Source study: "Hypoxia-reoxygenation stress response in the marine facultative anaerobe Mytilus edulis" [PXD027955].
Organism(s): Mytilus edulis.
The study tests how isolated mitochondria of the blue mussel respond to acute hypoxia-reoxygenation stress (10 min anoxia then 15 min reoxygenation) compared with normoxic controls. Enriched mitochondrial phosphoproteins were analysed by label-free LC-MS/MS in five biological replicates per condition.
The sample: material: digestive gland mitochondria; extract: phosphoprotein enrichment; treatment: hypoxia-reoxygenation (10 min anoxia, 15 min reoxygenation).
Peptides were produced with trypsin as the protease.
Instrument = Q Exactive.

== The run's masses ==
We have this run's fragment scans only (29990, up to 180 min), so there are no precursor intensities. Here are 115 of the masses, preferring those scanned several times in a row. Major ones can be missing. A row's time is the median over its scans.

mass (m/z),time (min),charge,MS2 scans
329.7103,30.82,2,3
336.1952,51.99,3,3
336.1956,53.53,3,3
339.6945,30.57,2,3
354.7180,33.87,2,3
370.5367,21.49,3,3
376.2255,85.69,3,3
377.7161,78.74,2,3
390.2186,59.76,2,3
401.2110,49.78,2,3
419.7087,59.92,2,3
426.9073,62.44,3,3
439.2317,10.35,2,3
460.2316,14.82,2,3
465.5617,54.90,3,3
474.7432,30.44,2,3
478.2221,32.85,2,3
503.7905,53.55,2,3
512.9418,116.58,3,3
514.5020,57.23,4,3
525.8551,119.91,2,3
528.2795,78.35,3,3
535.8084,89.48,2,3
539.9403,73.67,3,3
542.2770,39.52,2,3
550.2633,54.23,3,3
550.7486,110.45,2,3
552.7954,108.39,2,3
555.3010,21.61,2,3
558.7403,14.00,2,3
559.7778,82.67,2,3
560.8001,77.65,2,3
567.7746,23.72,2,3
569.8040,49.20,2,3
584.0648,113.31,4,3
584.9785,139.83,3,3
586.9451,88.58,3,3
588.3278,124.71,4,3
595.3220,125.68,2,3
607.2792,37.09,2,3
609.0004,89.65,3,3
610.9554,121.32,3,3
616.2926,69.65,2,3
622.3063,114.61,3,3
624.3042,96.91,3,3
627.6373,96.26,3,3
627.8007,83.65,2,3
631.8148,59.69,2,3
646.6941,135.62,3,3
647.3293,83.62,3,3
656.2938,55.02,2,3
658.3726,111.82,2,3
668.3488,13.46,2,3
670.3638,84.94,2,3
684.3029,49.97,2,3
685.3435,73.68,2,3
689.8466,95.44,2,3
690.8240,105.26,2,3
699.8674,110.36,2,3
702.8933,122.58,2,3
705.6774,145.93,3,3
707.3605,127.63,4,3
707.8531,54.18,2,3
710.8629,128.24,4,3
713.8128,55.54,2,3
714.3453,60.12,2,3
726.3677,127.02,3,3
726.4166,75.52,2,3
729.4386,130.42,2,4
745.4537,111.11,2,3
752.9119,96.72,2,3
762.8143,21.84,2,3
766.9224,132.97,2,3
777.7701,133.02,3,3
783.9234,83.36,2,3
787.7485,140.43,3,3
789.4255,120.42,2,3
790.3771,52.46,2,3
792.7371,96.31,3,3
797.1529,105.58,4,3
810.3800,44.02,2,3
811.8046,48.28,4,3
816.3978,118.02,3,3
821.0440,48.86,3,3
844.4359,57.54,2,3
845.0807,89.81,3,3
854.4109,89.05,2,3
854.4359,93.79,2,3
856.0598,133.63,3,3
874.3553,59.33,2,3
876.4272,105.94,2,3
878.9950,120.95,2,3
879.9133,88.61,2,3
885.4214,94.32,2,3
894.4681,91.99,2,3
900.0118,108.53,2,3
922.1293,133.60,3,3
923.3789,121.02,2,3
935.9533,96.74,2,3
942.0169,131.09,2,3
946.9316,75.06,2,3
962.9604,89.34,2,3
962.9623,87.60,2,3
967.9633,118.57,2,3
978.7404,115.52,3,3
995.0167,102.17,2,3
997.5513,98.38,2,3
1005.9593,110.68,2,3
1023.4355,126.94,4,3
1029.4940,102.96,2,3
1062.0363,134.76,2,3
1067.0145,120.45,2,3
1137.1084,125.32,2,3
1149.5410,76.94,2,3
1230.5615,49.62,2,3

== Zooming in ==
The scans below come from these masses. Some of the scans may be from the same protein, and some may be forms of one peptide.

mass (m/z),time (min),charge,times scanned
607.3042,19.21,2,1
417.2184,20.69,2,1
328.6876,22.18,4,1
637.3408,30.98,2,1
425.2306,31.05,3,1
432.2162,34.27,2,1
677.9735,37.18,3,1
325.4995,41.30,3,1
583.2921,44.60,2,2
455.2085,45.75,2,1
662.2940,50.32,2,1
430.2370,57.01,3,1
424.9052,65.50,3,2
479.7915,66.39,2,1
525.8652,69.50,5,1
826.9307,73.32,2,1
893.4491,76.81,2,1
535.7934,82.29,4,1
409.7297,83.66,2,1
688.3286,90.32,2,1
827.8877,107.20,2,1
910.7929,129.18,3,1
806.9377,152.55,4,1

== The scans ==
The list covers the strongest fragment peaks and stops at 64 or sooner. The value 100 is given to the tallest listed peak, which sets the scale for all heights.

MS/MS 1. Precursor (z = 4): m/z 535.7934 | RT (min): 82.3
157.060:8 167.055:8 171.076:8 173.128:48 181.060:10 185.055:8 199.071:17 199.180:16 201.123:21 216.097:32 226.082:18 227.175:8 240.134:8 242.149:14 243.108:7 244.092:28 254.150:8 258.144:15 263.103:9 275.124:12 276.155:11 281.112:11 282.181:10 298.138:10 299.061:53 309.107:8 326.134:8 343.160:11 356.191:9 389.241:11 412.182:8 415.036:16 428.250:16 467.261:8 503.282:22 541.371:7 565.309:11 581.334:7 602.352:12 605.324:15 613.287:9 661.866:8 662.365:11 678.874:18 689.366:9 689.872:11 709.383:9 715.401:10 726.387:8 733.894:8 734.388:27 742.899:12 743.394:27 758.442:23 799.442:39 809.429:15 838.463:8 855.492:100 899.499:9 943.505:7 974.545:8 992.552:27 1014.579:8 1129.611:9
Best hit: NEVSILQNLHHPGVVNLEK
Reliability: 0.99
Other possibilities: none close
Fragment ions: 276.155 -> y2 | 389.241 -> y3 | 503.282 -> y4 | 602.352 -> y5 | 758.442 -> y7 | 855.492 -> y8 | 428.250 -> y8²⁺ | 992.552 -> y9 | 1129.611 -> y10 | 565.309 -> y10²⁺ | 678.874 -> y12²⁺ | 742.899 -> y13²⁺ | 799.442 -> y14²⁺ | 899.499 -> y16²⁺ | 244.092 -> b2 | 343.160 -> b3 | 258.144 -> y2-H2O | 838.463 -> y8-NH3 | 974.545 -> y9-H2O | 733.894 -> y13-H2O²⁺ | 734.388 -> y13-NH3²⁺ | 226.082 -> b2-H2O | 326.134 -> b3-NH3 | 412.182 -> b4-H2O | 216.097 -> a2 | 173.128 -> int SI-CO | 199.180 -> int IL-CO | 201.123 -> int SI | 227.175 -> int IL | 242.149 -> int LQ | 243.108 -> int QN | 254.150 -> int PGV | 275.124 -> int HH | 356.191 -> int LQN | 467.261 -> int PGVVN

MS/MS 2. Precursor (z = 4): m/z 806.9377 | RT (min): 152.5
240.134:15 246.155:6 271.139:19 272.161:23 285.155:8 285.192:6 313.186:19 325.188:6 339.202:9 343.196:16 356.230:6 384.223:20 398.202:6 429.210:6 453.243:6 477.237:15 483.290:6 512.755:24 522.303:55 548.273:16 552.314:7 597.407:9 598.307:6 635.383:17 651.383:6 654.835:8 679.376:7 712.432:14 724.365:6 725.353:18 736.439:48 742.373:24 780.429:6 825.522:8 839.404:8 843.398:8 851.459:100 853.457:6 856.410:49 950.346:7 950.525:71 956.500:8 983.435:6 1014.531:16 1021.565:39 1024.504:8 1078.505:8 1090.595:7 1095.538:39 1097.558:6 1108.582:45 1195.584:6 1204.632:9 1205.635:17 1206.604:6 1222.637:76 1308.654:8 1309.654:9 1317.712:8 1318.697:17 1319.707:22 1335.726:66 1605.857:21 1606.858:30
Best hit: SALAEGNVNPAAVGGVVIGNVLNSAVDTIYIAR
Reliability: 0.99
Other possibilities: none close
Fragment ions: 246.155 -> y2 | 522.303 -> y4 | 635.383 -> y5 | 736.439 -> y6 | 851.459 -> y7 | 950.525 -> y8 | 1021.565 -> y9 | 1108.582 -> y10 | 1222.637 -> y11 | 1335.726 -> y12 | 1605.857 -> y15 | 272.161 -> b3 | 343.196 -> b4 | 742.373 -> b8 | 856.410 -> b9 | 1024.504 -> b11 | 1095.538 -> b12 | 1308.654 -> b15 | 1090.595 -> y10-H2O | 1204.632 -> y11-H2O | 1317.712 -> y12-H2O | 1318.697 -> y12-NH3 | 325.188 -> b4-H2O | 724.365 -> b8-H2O | 725.353 -> b8-NH3 | 1078.505 -> b12-NH3 | 240.134 -> int PAA | 271.139 -> int GNV | 285.155 -> int IGN | 313.186 -> int VGGV | 339.202 -> int PAAV | 384.223 -> int VIGN | 453.243 -> int PAAVGG | 1309.654 -> b15 iso1 | 1319.707 -> y12-NH3 iso1 | 1606.858 -> y15 iso1

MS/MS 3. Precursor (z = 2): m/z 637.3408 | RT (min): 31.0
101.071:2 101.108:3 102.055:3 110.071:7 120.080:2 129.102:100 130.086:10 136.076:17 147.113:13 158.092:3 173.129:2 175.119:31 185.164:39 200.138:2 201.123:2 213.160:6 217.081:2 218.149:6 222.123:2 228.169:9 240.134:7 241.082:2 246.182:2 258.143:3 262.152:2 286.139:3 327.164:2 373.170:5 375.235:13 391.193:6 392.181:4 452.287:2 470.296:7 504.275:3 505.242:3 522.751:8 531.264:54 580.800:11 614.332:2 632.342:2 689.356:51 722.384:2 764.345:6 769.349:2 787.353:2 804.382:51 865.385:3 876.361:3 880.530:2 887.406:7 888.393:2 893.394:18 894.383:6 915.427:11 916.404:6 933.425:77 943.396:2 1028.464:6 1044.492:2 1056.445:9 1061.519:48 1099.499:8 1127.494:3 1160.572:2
Best hit: LVKEDGQLTDR
Reliability: 0.99
Other possibilities: none close
Fragment ions: 175.119 -> y1 | 391.193 -> y3 | 504.275 -> y4 | 689.356 -> y6 | 804.382 -> y7 | 933.425 -> y8 | 1061.519 -> y9 | 531.264 -> y9²⁺ | 580.800 -> y10²⁺ | 213.160 -> b2 | 470.296 -> b4 | 158.092 -> y1-NH3 | 787.353 -> y7-NH3 | 916.404 -> y8-NH3 | 1044.492 -> y9-NH3 | 522.751 -> y9-NH3²⁺ | 452.287 -> b4-H2O | 185.164 -> a2 | 217.081 -> int TD | 228.169 -> int VK | 240.134 -> int KE-H2O | 258.143 -> int KE | 373.170 -> int KED | 101.071 -> Imm-Q | 101.108 -> Imm-K | 102.055 -> Imm-E

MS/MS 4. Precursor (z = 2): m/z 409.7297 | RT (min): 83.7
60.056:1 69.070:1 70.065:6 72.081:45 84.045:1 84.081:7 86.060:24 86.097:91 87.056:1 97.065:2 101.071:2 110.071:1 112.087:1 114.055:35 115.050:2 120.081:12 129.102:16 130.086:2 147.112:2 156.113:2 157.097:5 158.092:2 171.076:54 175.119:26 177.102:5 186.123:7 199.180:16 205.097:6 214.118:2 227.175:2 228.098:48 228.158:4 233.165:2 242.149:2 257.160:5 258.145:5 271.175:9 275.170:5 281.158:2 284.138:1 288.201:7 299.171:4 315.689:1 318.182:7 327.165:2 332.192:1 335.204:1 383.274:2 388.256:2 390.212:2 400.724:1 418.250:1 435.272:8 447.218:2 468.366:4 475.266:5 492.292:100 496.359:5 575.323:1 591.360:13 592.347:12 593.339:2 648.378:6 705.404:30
Best hit: (ac)-AGGVGFIR
Reliability: 0.99
Other possibilities: none close
Fragment ions: 175.119 -> y1 | 288.201 -> y2 | 435.272 -> y3 | 492.292 -> y4 | 591.360 -> y5 | 648.378 -> y6 | 705.404 -> y7 | 114.055 -> b1 | 171.076 -> b2 | 228.098 -> b3 | 327.165 -> b4 | 158.092 -> y1-NH3 | 271.175 -> y2-NH3 | 475.266 -> y4-NH3 | 86.060 -> a1 | 299.171 -> a4 | 400.724 -> parent-H2O²⁺ | 87.056 -> int GG-CO | 115.050 -> int GG | 129.102 -> int GV-CO | 157.097 -> int GV | 177.102 -> int GF-CO | 205.097 -> int GF | 214.118 -> int GGV | 318.182 -> int GFI | 72.081 -> Imm-V | 86.097 -> Imm-L/I | 112.087 -> Imm-R-NH3 | 120.081 -> Imm-F

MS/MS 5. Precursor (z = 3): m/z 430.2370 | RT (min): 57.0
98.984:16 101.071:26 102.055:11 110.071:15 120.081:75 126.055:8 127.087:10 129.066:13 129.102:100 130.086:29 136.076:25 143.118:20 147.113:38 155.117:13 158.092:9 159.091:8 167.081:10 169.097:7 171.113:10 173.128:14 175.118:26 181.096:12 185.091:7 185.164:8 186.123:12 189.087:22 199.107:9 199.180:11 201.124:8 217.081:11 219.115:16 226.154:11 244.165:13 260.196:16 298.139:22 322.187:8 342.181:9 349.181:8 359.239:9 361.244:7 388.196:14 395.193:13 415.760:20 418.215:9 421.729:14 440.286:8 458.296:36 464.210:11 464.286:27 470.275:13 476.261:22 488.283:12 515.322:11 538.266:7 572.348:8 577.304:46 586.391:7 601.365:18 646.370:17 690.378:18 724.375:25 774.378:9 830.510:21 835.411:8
Best hit: M(ox)VDPPFKPTIK
Reliability: 0.99
Other possibilities: none close
Fragment ions: 147.113 -> y1 | 260.196 -> y2 | 361.244 -> y3 | 458.296 -> y4 | 586.391 -> y5 | 830.510 -> y7 | 415.760 -> y7²⁺ | 464.286 -> y8²⁺ | 129.102 -> y1-H2O | 130.086 -> y1-NH3 | 440.286 -> y4-H2O | 298.139 -> b3-CH4SO | 395.193 -> b4-CH4SO | 219.115 -> a2 | 342.181 -> int PPF | 470.275 -> int PPFK | 120.081 -> Imm-F

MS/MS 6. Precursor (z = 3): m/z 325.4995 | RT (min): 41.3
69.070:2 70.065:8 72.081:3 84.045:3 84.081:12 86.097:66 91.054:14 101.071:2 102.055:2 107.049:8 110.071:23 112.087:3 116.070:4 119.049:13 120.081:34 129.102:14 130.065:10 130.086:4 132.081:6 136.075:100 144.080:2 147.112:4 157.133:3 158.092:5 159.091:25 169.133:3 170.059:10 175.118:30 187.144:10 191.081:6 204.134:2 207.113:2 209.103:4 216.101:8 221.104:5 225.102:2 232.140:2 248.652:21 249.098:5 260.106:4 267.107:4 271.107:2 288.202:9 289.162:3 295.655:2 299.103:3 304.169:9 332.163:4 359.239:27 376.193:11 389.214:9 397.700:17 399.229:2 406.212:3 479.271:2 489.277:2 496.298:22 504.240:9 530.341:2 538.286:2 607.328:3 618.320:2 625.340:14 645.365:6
Best hit: YWEHAIR
Reliability: 0.99
Other possibilities: none close
Fragment ions: 175.118 -> y1 | 288.202 -> y2 | 359.239 -> y3 | 496.298 -> y4 | 248.652 -> y4²⁺ | 625.340 -> y5 | 406.212 -> y6²⁺ | 158.092 -> y1-NH3 | 479.271 -> y4-NH3 | 607.328 -> y5-H2O | 304.169 -> y5-H2O²⁺ | 397.700 -> y6-NH3²⁺ | 209.103 -> int HA | 249.098 -> int EH-H2O | 267.107 -> int EH | 84.045 -> Imm-E-H2O | 86.097 -> Imm-L/I | 102.055 -> Imm-E | 110.071 -> Imm-H | 112.087 -> Imm-R-NH3 | 136.075 -> Imm-Y | 159.091 -> Imm-W

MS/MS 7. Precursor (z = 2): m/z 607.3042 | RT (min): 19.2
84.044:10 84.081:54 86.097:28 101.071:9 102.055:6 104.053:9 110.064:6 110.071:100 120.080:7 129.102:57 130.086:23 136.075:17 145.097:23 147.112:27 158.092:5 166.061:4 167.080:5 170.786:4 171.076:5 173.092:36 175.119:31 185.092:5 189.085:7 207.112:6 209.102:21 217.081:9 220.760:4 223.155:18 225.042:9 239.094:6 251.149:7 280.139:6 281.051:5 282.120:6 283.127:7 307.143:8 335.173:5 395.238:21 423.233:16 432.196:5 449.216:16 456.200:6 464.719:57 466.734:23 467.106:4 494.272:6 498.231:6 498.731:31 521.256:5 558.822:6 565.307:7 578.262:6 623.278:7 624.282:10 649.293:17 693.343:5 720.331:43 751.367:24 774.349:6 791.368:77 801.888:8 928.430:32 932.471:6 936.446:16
Best hit: TALHAAAENGMK
Reliability: 0.99
Other possibilities: none close
Fragment ions: 147.112 -> y1 | 335.173 -> y3 | 449.216 -> y4 | 578.262 -> y5 | 649.293 -> y6 | 720.331 -> y7 | 791.368 -> y8 | 928.430 -> y9 | 464.719 -> y9²⁺ | 521.256 -> y10²⁺ | 173.092 -> b2 | 423.233 -> b4 | 494.272 -> b5 | 565.307 -> b6 | 936.446 -> b10 | 129.102 -> y1-H2O | 130.086 -> y1-NH3 | 774.349 -> y8-NH3 | 456.200 -> y9-NH3²⁺ | 145.097 -> a2 | 395.238 -> a4 | 209.102 -> int HA | 223.155 -> int LH-CO | 251.149 -> int LH | 280.139 -> int HAA | 84.044 -> Imm-E-H2O | 84.081 -> Imm-K-NH3 | 86.097 -> Imm-L/I | 102.055 -> Imm-E | 104.053 -> Imm-M | 110.071 -> Imm-H

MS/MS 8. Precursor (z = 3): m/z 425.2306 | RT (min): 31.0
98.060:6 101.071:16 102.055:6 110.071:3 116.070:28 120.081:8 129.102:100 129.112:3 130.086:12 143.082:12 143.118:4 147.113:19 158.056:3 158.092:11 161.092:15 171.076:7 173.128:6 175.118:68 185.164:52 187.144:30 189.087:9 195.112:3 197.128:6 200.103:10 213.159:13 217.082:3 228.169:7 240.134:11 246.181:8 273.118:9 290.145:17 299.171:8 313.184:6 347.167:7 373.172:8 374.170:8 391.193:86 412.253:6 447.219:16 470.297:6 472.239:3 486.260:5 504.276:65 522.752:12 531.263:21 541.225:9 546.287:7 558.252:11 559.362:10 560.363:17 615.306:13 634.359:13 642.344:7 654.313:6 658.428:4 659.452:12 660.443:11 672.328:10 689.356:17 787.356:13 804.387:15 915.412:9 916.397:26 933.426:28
The same neutral mass as scan 3, in a different charge state and at about the same time. The peaks in common include scan 3's b4, y1, y3, y4, y6, y7, y8 and y9²⁺.
Best hit: LVKEDGQLTDR
Reliability: 0.99
Other possibilities: none close
Fragment ions: 175.118 -> y1 | 290.145 -> y2 | 391.193 -> y3 | 504.276 -> y4 | 689.356 -> y6 | 804.387 -> y7 | 933.426 -> y8 | 531.263 -> y9²⁺ | 213.159 -> b2 | 470.297 -> b4 | 642.344 -> b6 | 158.092 -> y1-NH3 | 273.118 -> y2-NH3 | 374.170 -> y3-NH3 | 615.306 -> y5-NH3 | 672.328 -> y6-NH3 | 787.356 -> y7-NH3 | 915.412 -> y8-H2O | 916.397 -> y8-NH3 | 522.752 -> y9-NH3²⁺ | 185.164 -> a2 | 189.087 -> int TD-CO | 217.082 -> int TD | 228.169 -> int VK | 299.171 -> int GQL | 373.172 -> int KED | 472.239 -> int VKED | 101.071 -> Imm-Q | 102.055 -> Imm-E | 129.112 -> Imm-R

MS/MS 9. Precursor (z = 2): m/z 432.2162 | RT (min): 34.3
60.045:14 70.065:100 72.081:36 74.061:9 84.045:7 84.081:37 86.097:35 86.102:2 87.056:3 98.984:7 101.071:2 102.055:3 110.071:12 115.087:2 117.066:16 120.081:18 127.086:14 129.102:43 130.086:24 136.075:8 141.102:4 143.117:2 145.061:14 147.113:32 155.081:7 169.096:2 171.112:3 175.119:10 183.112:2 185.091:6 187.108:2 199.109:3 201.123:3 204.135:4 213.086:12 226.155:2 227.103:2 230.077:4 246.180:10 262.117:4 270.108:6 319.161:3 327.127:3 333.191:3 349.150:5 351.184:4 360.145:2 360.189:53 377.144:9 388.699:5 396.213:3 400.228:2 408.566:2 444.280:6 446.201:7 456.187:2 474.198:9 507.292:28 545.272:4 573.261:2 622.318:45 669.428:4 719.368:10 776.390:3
Best hit: SGPDGGFVK
Reliability: 0.99
Other possibilities: none close
Fragment ions: 147.113 -> y1 | 246.180 -> y2 | 507.292 -> y5 | 622.318 -> y6 | 719.368 -> y7 | 360.189 -> y7²⁺ | 776.390 -> y8 | 388.699 -> y8²⁺ | 145.061 -> b2 | 129.102 -> y1-H2O | 130.086 -> y1-NH3 | 351.184 -> y7-H2O²⁺ | 60.045 -> a1 | 117.066 -> a2 | 127.086 -> int GP-CO | 155.081 -> int GP | 185.091 -> int PD-CO | 213.086 -> int PD | 230.077 -> int DGG | 262.117 -> int GGF | 270.108 -> int GPD | 327.127 -> int GPDG | 377.144 -> int DGGF | 474.198 -> int PDGGF | 573.261 -> int PDGGFV | 70.065 -> Imm-P | 72.081 -> Imm-V | 84.081 -> Imm-K-NH3 | 120.081 -> Imm-F

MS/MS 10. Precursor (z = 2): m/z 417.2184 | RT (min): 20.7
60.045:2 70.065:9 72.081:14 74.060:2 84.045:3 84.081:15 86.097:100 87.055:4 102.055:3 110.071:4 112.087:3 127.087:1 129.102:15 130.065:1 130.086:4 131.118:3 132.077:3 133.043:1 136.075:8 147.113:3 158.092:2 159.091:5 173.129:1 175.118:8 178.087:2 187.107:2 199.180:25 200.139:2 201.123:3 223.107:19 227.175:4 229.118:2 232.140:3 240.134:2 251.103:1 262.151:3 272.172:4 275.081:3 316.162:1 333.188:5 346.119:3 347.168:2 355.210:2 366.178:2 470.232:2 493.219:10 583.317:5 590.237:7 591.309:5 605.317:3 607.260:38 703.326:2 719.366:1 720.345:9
Best hit: LLNC(cam)ASR
Reliability: 0.99
Other possibilities: none close
Fragment ions: 175.118 -> y1 | 262.151 -> y2 | 333.188 -> y3 | 493.219 -> y4 | 607.260 -> y5 | 720.345 -> y6 | 227.175 -> b2 | 158.092 -> y1-NH3 | 316.162 -> y3-NH3 | 590.237 -> y5-NH3 | 199.180 -> a2 | 275.081 -> int NC(cam) | 346.119 -> int NC(cam)A | 60.045 -> Imm-S | 86.097 -> Imm-L/I | 87.055 -> Imm-N | 112.087 -> Imm-R-NH3 | 133.043 -> Imm-C(cam)

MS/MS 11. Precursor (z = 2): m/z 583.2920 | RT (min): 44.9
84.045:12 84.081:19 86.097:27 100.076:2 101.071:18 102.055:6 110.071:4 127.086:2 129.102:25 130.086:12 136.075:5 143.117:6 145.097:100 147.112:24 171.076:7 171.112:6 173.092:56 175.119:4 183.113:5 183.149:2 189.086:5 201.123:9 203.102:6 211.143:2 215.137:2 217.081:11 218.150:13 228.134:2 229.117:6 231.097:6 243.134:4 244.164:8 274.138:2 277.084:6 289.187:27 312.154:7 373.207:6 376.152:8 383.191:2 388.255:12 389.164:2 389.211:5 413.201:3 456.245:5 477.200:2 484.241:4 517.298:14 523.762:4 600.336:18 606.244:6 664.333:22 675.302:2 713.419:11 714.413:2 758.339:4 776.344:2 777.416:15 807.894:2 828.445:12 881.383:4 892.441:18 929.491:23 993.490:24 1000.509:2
Best hit: TATDLM(ox)EVAAK
Reliability: 0.99
Other possibilities: none close
Fragment ions: 147.112 -> y1 | 218.150 -> y2 | 289.187 -> y3 | 388.255 -> y4 | 517.298 -> y5 | 664.333 -> y6 | 777.416 -> y7 | 389.211 -> y7²⁺ | 892.441 -> y8 | 993.490 -> y9 | 173.092 -> b2 | 274.138 -> b3 | 389.164 -> b4 | 129.102 -> y1-H2O | 130.086 -> y1-NH3 | 201.123 -> y2-NH3 | 600.336 -> y6-CH4SO | 713.419 -> y7-CH4SO | 828.445 -> y8-CH4SO | 929.491 -> y9-CH4SO | 523.762 -> y10-H2O²⁺ | 484.241 -> b5-H2O | 145.097 -> a2 | 143.117 -> int VA-CO | 171.112 -> int VA | 189.086 -> int TD-CO | 217.081 -> int TD | 229.117 -> int DL | 277.084 -> int M(ox)E | 376.152 -> int DLM(ox) | 477.200 -> int TDLM(ox) | 84.045 -> Imm-E-H2O | 84.081 -> Imm-K-NH3 | 86.097 -> Imm-L/I | 102.055 -> Imm-E

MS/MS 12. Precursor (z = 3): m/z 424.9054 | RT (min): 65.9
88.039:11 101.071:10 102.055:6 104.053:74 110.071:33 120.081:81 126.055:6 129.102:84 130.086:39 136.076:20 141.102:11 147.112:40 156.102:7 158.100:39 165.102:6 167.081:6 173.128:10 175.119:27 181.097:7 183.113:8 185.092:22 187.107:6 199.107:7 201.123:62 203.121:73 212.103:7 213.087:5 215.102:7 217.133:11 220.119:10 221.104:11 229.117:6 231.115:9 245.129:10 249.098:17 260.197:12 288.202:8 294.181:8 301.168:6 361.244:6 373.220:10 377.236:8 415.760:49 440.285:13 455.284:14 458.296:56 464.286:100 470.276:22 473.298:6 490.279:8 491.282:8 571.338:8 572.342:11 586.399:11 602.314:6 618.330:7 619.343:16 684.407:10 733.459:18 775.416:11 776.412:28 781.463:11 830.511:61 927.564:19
Compared with scan 5, the neutral mass is about 15.99 Da lighter. Shared peaks include scan 5's y1, y2, y3, y4, y7, y7²⁺ and y8²⁺.
Best hit: MVDPPFKPTIK
Reliability: 0.99
Other possibilities: none close
Fragment ions: 147.112 -> y1 | 260.197 -> y2 | 361.244 -> y3 | 458.296 -> y4 | 733.459 -> y6 | 830.511 -> y7 | 415.760 -> y7²⁺ | 927.564 -> y8 | 464.286 -> y8²⁺ | 571.338 -> y10²⁺ | 231.115 -> b2 | 129.102 -> y1-H2O | 130.086 -> y1-NH3 | 440.285 -> y4-H2O | 455.284 -> y8-H2O²⁺ | 203.121 -> a2 | 181.097 -> int PT-H2O | 185.092 -> int DP-CO | 187.107 -> int VD-CO | 199.107 -> int PT | 213.087 -> int DP | 215.102 -> int VD | 217.133 -> int PF-CO | 245.129 -> int PF | 373.220 -> int PFK | 470.276 -> int PPFK | 684.407 -> int PFKPTI | 88.039 -> Imm-D | 104.053 -> Imm-M | 120.081 -> Imm-F

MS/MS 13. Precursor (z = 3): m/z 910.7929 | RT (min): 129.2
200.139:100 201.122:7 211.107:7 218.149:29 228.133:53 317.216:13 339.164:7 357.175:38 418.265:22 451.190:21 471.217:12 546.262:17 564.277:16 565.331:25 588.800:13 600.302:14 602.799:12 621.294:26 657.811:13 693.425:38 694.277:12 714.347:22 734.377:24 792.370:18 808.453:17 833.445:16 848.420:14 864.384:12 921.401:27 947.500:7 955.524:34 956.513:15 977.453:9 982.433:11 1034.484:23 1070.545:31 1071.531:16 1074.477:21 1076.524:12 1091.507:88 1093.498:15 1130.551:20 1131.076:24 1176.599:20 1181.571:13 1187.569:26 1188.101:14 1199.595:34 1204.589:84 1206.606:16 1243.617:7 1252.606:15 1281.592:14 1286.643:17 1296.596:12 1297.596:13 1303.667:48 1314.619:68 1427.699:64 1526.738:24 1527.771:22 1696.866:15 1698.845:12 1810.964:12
Best hit: NLENPSHELGLVLDEDFDKFTVAK
Reliability: 0.99
Other possibilities: none close
Fragment ions: 218.149 -> y2 | 317.216 -> y3 | 418.265 -> y4 | 565.331 -> y5 | 693.425 -> y6 | 808.453 -> y7 | 955.524 -> y8 | 1070.545 -> y9 | 1199.595 -> y10 | 600.302 -> y10²⁺ | 1314.619 -> y11 | 657.811 -> y11²⁺ | 1427.699 -> y12 | 714.347 -> y12²⁺ | 1696.866 -> y15 | 228.133 -> b2 | 357.175 -> b3 | 471.217 -> b4 | 921.401 -> b8 | 1034.484 -> b9 | 1091.507 -> b10 | 546.262 -> b10²⁺ | 1204.589 -> b11 | 602.799 -> b11²⁺ | 1303.667 -> b12 | 201.122 -> y2-NH3 | 1181.571 -> y10-H2O | 1296.596 -> y11-H2O | 1297.596 -> y11-NH3 | 211.107 -> b2-NH3 | 339.164 -> b3-H2O | 1074.477 -> b10-NH3 | 1187.569 -> b11-NH3 | 1286.643 -> b12-NH3 | 200.139 -> a2 | 1176.599 -> a11 | 451.190 -> int PSHE | 564.277 -> int PSHEL | 621.294 -> int PSHELG

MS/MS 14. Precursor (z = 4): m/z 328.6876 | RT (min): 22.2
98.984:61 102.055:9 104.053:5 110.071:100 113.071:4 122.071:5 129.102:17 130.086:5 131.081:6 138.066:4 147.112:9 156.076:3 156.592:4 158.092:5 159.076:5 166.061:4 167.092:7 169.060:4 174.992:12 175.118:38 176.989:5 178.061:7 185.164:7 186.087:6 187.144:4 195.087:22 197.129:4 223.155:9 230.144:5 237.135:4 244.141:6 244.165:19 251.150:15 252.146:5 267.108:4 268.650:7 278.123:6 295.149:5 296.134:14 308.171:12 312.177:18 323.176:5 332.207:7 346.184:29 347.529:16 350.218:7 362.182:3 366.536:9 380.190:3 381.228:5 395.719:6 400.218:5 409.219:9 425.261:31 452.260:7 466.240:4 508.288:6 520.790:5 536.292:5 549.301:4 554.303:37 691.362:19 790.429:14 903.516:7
Best hit: ITGHLVHELHR
Reliability: 0.99
Other possibilities: none close
Fragment ions: 175.118 -> y1 | 312.177 -> y2 | 156.592 -> y2²⁺ | 425.261 -> y3 | 554.303 -> y4 | 691.362 -> y5 | 346.184 -> y5²⁺ | 790.429 -> y6 | 395.719 -> y6²⁺ | 903.516 -> y7 | 452.260 -> y7²⁺ | 520.790 -> y8²⁺ | 347.529 -> y8³⁺ | 549.301 -> y9²⁺ | 366.536 -> y9³⁺ | 400.218 -> y10³⁺ | 409.219 -> b4 | 158.092 -> y1-NH3 | 295.149 -> y2-NH3 | 536.292 -> y4-H2O | 268.650 -> y4-H2O²⁺ | 197.129 -> b2-H2O | 187.144 -> a2 | 244.165 -> a3 | 131.081 -> int TG-CO | 159.076 -> int TG | 167.092 -> int GH-CO | 195.087 -> int GH | 223.155 -> int HL-CO | 237.135 -> int VH | 251.150 -> int HL | 267.108 -> int HE | 278.123 -> int TGH-H2O | 296.134 -> int TGH | 308.171 -> int GHL | 350.218 -> int HLV | 362.182 -> int HEL-H2O | 380.190 -> int HEL | 102.055 -> Imm-E | 110.071 -> Imm-H

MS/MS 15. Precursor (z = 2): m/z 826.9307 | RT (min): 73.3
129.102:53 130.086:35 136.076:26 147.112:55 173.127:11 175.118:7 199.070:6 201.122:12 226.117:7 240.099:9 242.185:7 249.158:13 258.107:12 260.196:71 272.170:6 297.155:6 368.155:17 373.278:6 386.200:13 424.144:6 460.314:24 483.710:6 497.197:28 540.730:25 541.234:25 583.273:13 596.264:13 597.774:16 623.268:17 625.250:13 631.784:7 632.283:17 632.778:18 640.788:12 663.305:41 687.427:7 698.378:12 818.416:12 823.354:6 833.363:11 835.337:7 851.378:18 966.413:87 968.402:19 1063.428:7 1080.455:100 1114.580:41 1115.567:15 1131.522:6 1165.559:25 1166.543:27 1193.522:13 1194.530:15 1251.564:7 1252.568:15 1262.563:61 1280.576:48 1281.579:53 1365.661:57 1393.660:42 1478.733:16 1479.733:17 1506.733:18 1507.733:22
Best hit: IYRDDSTDNISILK
Reliability: 0.99
Other possibilities: none close
Fragment ions: 147.112 -> y1 | 260.196 -> y2 | 373.278 -> y3 | 460.314 -> y4 | 687.427 -> y6 | 663.305 -> b5 | 851.378 -> b7 | 966.413 -> b8 | 483.710 -> b8²⁺ | 1080.455 -> b9 | 540.730 -> b9²⁺ | 1193.522 -> b10 | 1280.576 -> b11 | 640.788 -> b11²⁺ | 1393.660 -> b12 | 1506.733 -> b13 | 129.102 -> y1-H2O | 130.086 -> y1-NH3 | 242.185 -> y2-H2O | 833.363 -> b7-H2O | 1063.428 -> b9-NH3 | 1262.563 -> b11-H2O | 631.784 -> b11-H2O²⁺ | 632.283 -> b11-NH3²⁺ | 249.158 -> a2 | 1252.568 -> a11 | 1365.661 -> a12 | 1478.733 -> a13 | 818.416 -> parent-NH3²⁺ | 173.127 -> int IS-CO | 201.122 -> int IS | 136.076 -> Imm-Y | 541.234 -> b9²⁺ iso1 | 1194.530 -> b10 iso1 | 1281.579 -> b11 iso1 | 1479.733 -> a13 iso1 | 1507.733 -> b13 iso1

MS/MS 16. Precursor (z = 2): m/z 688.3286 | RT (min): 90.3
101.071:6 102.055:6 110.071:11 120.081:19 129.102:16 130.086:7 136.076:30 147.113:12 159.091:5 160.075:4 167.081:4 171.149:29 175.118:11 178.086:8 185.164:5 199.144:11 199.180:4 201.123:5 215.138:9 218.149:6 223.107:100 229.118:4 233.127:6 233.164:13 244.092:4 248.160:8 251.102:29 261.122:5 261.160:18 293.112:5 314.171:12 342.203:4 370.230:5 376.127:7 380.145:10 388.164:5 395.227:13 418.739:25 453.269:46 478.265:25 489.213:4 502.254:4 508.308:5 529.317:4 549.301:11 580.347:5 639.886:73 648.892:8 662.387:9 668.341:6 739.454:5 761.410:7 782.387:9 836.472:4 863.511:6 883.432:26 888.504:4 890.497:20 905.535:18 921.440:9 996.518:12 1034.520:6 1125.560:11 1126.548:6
Best hit: SYEITNC(cam)LFTK
Reliability: 0.90
Other possibilities: none close
Fragment ions: 147.113 -> y1 | 248.160 -> y2 | 395.227 -> y3 | 508.308 -> y4 | 668.341 -> y5 | 782.387 -> y6 | 883.432 -> y7 | 996.518 -> y8 | 1125.560 -> y9 | 251.102 -> b2 | 380.145 -> b3 | 129.102 -> y1-H2O | 130.086 -> y1-NH3 | 223.107 -> a2 | 376.127 -> int TNC(cam) | 388.164 -> int NC(cam)L | 489.213 -> int ITNC(cam) | 102.055 -> Imm-E | 120.081 -> Imm-F | 136.076 -> Imm-Y

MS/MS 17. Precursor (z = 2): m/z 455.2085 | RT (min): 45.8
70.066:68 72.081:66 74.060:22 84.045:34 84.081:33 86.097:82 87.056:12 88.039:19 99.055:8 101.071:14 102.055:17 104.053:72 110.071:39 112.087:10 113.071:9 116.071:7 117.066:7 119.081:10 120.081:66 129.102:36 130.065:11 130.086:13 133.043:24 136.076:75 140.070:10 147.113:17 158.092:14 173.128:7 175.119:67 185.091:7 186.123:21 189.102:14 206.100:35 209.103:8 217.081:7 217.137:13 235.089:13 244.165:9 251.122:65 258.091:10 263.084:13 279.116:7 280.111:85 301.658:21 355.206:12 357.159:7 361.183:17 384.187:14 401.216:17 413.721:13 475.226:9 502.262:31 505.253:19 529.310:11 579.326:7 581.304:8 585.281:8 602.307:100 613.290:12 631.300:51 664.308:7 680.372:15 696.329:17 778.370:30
Best hit: MFETPER
Reliability: 0.90
Other possibilities: none close
Fragment ions: 175.119 -> y1 | 401.216 -> y3 | 502.262 -> y4 | 631.300 -> y5 | 778.370 -> y6 | 279.116 -> b2 | 158.092 -> y1-NH3 | 384.187 -> y3-NH3 | 613.290 -> y5-H2O | 251.122 -> a2 | 70.066 -> Imm-P | 74.060 -> Imm-T | 84.045 -> Imm-E-H2O | 102.055 -> Imm-E | 104.053 -> Imm-M | 112.087 -> Imm-R-NH3 | 120.081 -> Imm-F

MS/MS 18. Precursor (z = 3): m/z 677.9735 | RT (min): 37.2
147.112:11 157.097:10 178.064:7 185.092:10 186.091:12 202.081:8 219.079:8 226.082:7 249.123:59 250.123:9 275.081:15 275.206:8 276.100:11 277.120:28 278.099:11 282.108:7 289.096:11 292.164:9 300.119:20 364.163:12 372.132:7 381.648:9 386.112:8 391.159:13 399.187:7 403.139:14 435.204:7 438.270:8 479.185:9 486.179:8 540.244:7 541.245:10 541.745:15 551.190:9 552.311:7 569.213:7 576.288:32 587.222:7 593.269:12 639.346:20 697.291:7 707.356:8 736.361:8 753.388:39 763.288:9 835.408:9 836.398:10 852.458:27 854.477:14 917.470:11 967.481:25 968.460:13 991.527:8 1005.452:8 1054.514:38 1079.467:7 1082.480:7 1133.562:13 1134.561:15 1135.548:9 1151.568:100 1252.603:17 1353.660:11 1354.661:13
Best hit: FENC(cam)QTTPSDVNSNYKK
Reliability: 0.99
Other possibilities: none close
Fragment ions: 147.112 -> y1 | 275.206 -> y2 | 438.270 -> y3 | 552.311 -> y4 | 639.346 -> y5 | 753.388 -> y6 | 852.458 -> y7 | 967.481 -> y8 | 1054.514 -> y9 | 1151.568 -> y10 | 576.288 -> y10²⁺ | 1252.603 -> y11 | 1353.660 -> y12 | 277.120 -> b2 | 391.159 -> b3 | 551.190 -> b4 | 736.361 -> y6-NH3 | 1133.562 -> y10-H2O | 249.123 -> a2 | 157.097 -> int PS-CO | 185.092 -> int PS | 202.081 -> int NS | 275.081 -> int NC(cam) | 282.108 -> int PSD-H2O | 289.096 -> int C(cam)Q | 292.164 -> int YK | 300.119 -> int PSD | 399.187 -> int PSDV | 403.139 -> int NC(cam)Q | 479.185 -> int NSNY | 1134.561 -> y10-H2O iso1 | 1354.661 -> y12 iso1

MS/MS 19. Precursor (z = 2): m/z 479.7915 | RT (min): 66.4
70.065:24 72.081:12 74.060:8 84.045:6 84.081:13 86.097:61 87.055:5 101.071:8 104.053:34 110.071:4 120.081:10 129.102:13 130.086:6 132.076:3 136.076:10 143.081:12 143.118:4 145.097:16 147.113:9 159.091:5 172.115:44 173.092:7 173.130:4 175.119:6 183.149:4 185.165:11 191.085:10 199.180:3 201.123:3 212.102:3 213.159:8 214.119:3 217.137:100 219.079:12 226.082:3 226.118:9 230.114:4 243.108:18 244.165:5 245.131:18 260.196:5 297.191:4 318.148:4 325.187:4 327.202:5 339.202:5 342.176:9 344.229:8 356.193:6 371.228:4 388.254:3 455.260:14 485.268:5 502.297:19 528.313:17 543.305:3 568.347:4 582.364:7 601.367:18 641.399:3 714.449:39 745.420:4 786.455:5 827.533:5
Best hit: MILVNQIK
Reliability: 0.99
Other possibilities: none close
Fragment ions: 147.113 -> y1 | 260.196 -> y2 | 388.254 -> y3 | 502.297 -> y4 | 601.367 -> y5 | 714.449 -> y6 | 827.533 -> y7 | 245.131 -> b2 | 129.102 -> y1-H2O | 130.086 -> y1-NH3 | 371.228 -> y3-NH3 | 485.268 -> y4-NH3 | 217.137 -> a2 | 185.165 -> int LV-CO | 213.159 -> int LV | 214.119 -> int VN | 243.108 -> int NQ | 327.202 -> int LVN | 342.176 -> int VNQ | 356.193 -> int NQI | 455.260 -> int LVNQ | 72.081 -> Imm-V | 84.045 -> Imm-Q-NH3 | 84.081 -> Imm-K-NH3 | 86.097 -> Imm-L/I | 87.055 -> Imm-N | 101.071 -> Imm-Q | 104.053 -> Imm-M

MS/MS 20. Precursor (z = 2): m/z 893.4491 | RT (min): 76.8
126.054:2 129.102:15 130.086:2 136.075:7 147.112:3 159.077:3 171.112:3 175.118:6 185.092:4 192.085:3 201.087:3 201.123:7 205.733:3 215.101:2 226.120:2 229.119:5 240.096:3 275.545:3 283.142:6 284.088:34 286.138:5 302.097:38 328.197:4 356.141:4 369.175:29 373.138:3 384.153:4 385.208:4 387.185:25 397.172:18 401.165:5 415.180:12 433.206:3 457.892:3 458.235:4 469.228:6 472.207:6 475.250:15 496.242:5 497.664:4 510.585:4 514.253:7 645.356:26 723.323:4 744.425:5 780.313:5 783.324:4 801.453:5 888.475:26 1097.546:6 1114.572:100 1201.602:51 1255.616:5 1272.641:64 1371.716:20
Best hit: EGDIVASPESGVGLEQAK
Reliability: 0.99
Other possibilities: none close
Fragment ions: 147.112 -> y1 | 475.250 -> y4 | 645.356 -> y6 | 744.425 -> y7 | 801.453 -> y8 | 888.475 -> y9 | 1114.572 -> y11 | 1201.602 -> y12 | 1272.641 -> y13 | 1371.716 -> y14 | 302.097 -> b3 | 415.180 -> b4 | 514.253 -> b5 | 129.102 -> y1-H2O | 130.086 -> y1-NH3 | 201.123 -> y2-NH3 | 328.197 -> y3-H2O | 1097.546 -> y11-NH3 | 1255.616 -> y13-NH3 | 284.088 -> b3-H2O | 397.172 -> b4-H2O | 496.242 -> b5-H2O | 159.077 -> a2 | 387.185 -> a4 | 171.112 -> int VA | 185.092 -> int SP | 229.119 -> int DI | 286.138 -> int GDI | 385.208 -> int GDIV | 401.165 -> int SPES

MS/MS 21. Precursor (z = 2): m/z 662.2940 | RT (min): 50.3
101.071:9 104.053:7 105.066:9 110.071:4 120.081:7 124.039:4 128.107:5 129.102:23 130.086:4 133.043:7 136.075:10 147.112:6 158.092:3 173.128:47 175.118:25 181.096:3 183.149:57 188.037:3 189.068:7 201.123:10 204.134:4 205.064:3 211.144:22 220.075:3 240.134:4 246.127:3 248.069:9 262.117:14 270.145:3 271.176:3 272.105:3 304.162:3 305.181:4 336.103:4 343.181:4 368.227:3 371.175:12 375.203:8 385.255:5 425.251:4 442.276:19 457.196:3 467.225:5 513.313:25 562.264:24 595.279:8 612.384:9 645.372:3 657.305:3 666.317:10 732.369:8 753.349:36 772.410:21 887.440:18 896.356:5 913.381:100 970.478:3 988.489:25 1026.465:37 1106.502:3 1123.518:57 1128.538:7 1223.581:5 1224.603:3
Best hit: MGM(ox)TDC(cam)VAGPIR
Reliability: 0.75
Other possibilities: M(ox)GMTDC(cam)VAGPIR, probability 0.20
Fragment ions under the best match: 175.118 -> y1 | 385.255 -> y3 | 442.276 -> y4 | 513.313 -> y5 | 612.384 -> y6 | 772.410 -> y7 | 887.440 -> y8 | 988.489 -> y9 | 189.068 -> b2 | 336.103 -> b3 | 158.092 -> y1-NH3 | 271.176 -> y2-NH3 | 368.227 -> y3-NH3 | 425.251 -> y4-NH3 | 970.478 -> y9-H2O | 1128.538 -> y11-CH4SO | 272.105 -> b3-CH4SO | 104.053 -> Imm-M | 133.043 -> Imm-C(cam)
Probably co-isolated: TVPLC(cam)SAQYER (2+, m/z 662.32): 201.123 -> b2 | 304.162 -> y2 | 467.225 -> y3 | 595.279 -> y4 | 666.317 -> y5 | 753.349 -> y6 | 913.381 -> y7 | 1026.465 -> y8 | 1123.518 -> y9

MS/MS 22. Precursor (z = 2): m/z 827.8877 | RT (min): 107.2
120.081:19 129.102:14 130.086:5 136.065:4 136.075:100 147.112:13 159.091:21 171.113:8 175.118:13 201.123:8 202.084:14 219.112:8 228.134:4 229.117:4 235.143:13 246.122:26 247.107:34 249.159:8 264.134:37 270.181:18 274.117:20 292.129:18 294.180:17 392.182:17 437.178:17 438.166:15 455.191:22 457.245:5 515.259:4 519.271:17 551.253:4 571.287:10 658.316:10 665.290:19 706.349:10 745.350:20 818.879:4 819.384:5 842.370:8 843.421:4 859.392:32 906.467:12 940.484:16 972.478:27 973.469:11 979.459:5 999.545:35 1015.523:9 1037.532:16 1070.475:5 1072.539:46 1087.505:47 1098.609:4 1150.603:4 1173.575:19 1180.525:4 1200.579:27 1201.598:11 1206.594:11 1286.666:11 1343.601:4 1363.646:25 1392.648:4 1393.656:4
Best hit: QYYLDLNSSNYFK
Reliability: 0.99
Other possibilities: none close
Fragment ions: 147.112 -> y1 | 294.180 -> y2 | 457.245 -> y3 | 571.287 -> y4 | 658.316 -> y5 | 745.350 -> y6 | 859.392 -> y7 | 972.478 -> y8 | 1087.505 -> y9 | 1200.579 -> y10 | 1363.646 -> y11 | 292.129 -> b2 | 455.191 -> b3 | 129.102 -> y1-H2O | 130.086 -> y1-NH3 | 842.370 -> y7-NH3 | 1070.475 -> y9-NH3 | 274.117 -> b2-H2O | 437.178 -> b3-H2O | 438.166 -> b3-NH3 | 551.253 -> b4-NH3 | 665.290 -> b5-H2O | 979.459 -> b8-H2O | 1180.525 -> b10-H2O | 1343.601 -> b11-H2O | 264.134 -> a2 | 818.879 -> parent-H2O²⁺ | 819.384 -> parent-NH3²⁺ | 201.123 -> int LD-CO | 228.134 -> int LN | 229.117 -> int LD | 392.182 -> int YLD | 120.081 -> Imm-F | 136.075 -> Imm-Y

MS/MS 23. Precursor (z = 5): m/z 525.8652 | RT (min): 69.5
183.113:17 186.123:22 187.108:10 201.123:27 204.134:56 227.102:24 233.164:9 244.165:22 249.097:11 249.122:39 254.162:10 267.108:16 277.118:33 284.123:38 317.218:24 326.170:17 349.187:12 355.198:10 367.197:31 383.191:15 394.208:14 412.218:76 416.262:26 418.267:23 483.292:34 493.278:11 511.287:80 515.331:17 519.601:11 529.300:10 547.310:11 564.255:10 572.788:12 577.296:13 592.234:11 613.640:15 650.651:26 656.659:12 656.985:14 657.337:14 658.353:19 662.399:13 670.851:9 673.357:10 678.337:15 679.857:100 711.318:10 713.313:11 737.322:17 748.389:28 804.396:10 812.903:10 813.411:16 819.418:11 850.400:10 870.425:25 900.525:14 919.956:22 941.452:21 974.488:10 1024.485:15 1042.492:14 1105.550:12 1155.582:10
Best hit: KGPEVFEVDEHPRPQTTMETLGK
Reliability: 0.99
Other possibilities: none close
Fragment ions: 204.134 -> y2 | 317.218 -> y3 | 418.267 -> y4 | 547.310 -> y5 | 678.337 -> y6 | 1105.550 -> y10 | 679.857 -> y12²⁺ | 748.389 -> y13²⁺ | 812.903 -> y14²⁺ | 870.425 -> y15²⁺ | 919.956 -> y16²⁺ | 613.640 -> y16³⁺ | 656.659 -> y17³⁺ | 186.123 -> b2 | 412.218 -> b4 | 511.287 -> b5 | 658.353 -> b6 | 394.208 -> b7²⁺ | 974.488 -> b17²⁺ | 187.108 -> y2-NH3 | 201.123 -> y4-NH3²⁺ | 529.300 -> y5-H2O | 670.851 -> y12-H2O²⁺ | 804.396 -> y14-NH3²⁺ | 493.278 -> b5-H2O | 483.292 -> a5 | 227.102 -> int PE | 249.097 -> int EH-H2O | 249.122 -> int FE-CO | 254.162 -> int PR | 267.108 -> int EH | 277.118 -> int FE | 284.123 -> int GPE | 326.170 -> int PEV | 383.191 -> int GPEV | 813.411 -> y14²⁺ iso1

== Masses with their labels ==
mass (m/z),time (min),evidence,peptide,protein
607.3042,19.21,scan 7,TALHAAAENGMK,ANKRD50 (A0A8S3R145)
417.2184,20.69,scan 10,LLNC(cam)ASR,ANKRD50 (A0A8S3R145)
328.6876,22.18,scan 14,ITGHLVHELHR,ACAA2 (A0A8S3QVF9)
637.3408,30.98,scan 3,LVKEDGQLTDR,Dystroglycan 1 (A0A8S3T149)
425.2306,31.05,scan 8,LVKEDGQLTDR,Dystroglycan 1 (A0A8S3T149)
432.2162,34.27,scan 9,SGPDGGFVK,receptor protein-tyrosine kinase (A0A8S3PYB7)
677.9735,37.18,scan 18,FENC(cam)QTTPSDVNSNYKK,Tetraspanin (A0A8S3SXV7)
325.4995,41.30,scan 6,YWEHAIR,Serine/threonine-protein kinase (A0A8S3VJV4)
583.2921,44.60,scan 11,TATDLM(ox)EVAAK,ACAA2 (A0A8S3QVF9)
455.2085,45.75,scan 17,MFETPER,Serine/threonine-protein kinase (A0A8S3VJV4)
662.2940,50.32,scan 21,MGM(ox)TDC(cam)VAGPIR (site uncertain),Protein kinase C (A0A8S3SD67)
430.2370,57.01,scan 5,M(ox)VDPPFKPTIK,Protein kinase C (A0A8S3SD67)
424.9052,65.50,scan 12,MVDPPFKPTIK,Protein kinase C (A0A8S3SD67)
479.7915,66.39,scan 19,MILVNQIK,Dystroglycan 1 (A0A8S3T149)
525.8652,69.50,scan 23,KGPEVFEVDEHPRPQTTMETLGK,ACAA2 (A0A8S3QVF9)
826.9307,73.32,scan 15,IYRDDSTDNISILK,Dystroglycan 1 (A0A8S3T149)
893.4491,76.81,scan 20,EGDIVASPESGVGLEQAK,Serine/threonine-protein kinase (A0A8S3VJV4)
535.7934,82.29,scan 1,NEVSILQNLHHPGVVNLEK,Serine/threonine-protein kinase (A0A8S3VJV4)
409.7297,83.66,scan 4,(ac)-AGGVGFIR,Protein kinase C (A0A8S3SD67)
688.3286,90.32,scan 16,SYEITNC(cam)LFTK,ANKRD50 (A0A8S3R145)
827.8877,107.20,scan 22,QYYLDLNSSNYFK,receptor protein-tyrosine kinase (A0A8S3PYB7)
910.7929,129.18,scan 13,NLENPSHELGLVLDEDFDKFTVAK,Dystroglycan 1 (A0A8S3T149)
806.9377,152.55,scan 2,SALAEGNVNPAAVGGVVIGNVLNSAVDTIYIAR,ACAA2 (A0A8S3QVF9)

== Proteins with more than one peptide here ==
- Scans 1, 6, 17 and 20: 4 peptides of Serine/threonine-protein kinase (MEDL_68770, A0A8S3VJV4). These scans cover residues 457-481 and 563-588 of its 842 residues.
- Scans 2, 11, 14 and 23: 4 peptides of ACAA2 (MEDL_11755, A0A8S3QVF9). These scans cover residues 45-88, 229-251 and 378-388 of its 413 residues.
- Scans 3, 8, 13, 15 and 19: 4 peptides of Dystroglycan 1 (MEDL_35925, A0A8S3T149). These scans cover residues 566-589, 591-598, 600-613 and 645-655 of its 869 residues.
- Scans 4, 5, 12 and 21: 3 peptides of Protein kinase C (MEDL_32027, A0A8S3SD67). These scans cover residues 2-9, 628-639 and 656-666 of its 713 residues.
- Scans 7, 10 and 16: 3 peptides of ANKRD50 (MEDL_17266, A0A8S3R145). These scans cover residues 87-97, 435-446 and 523-529 of its 880 residues.
- Scans 9 and 22: 2 peptides of receptor protein-tyrosine kinase (MEDL_3471, A0A8S3PYB7). These scans cover residues 799-811 and 952-960 of its 998 residues.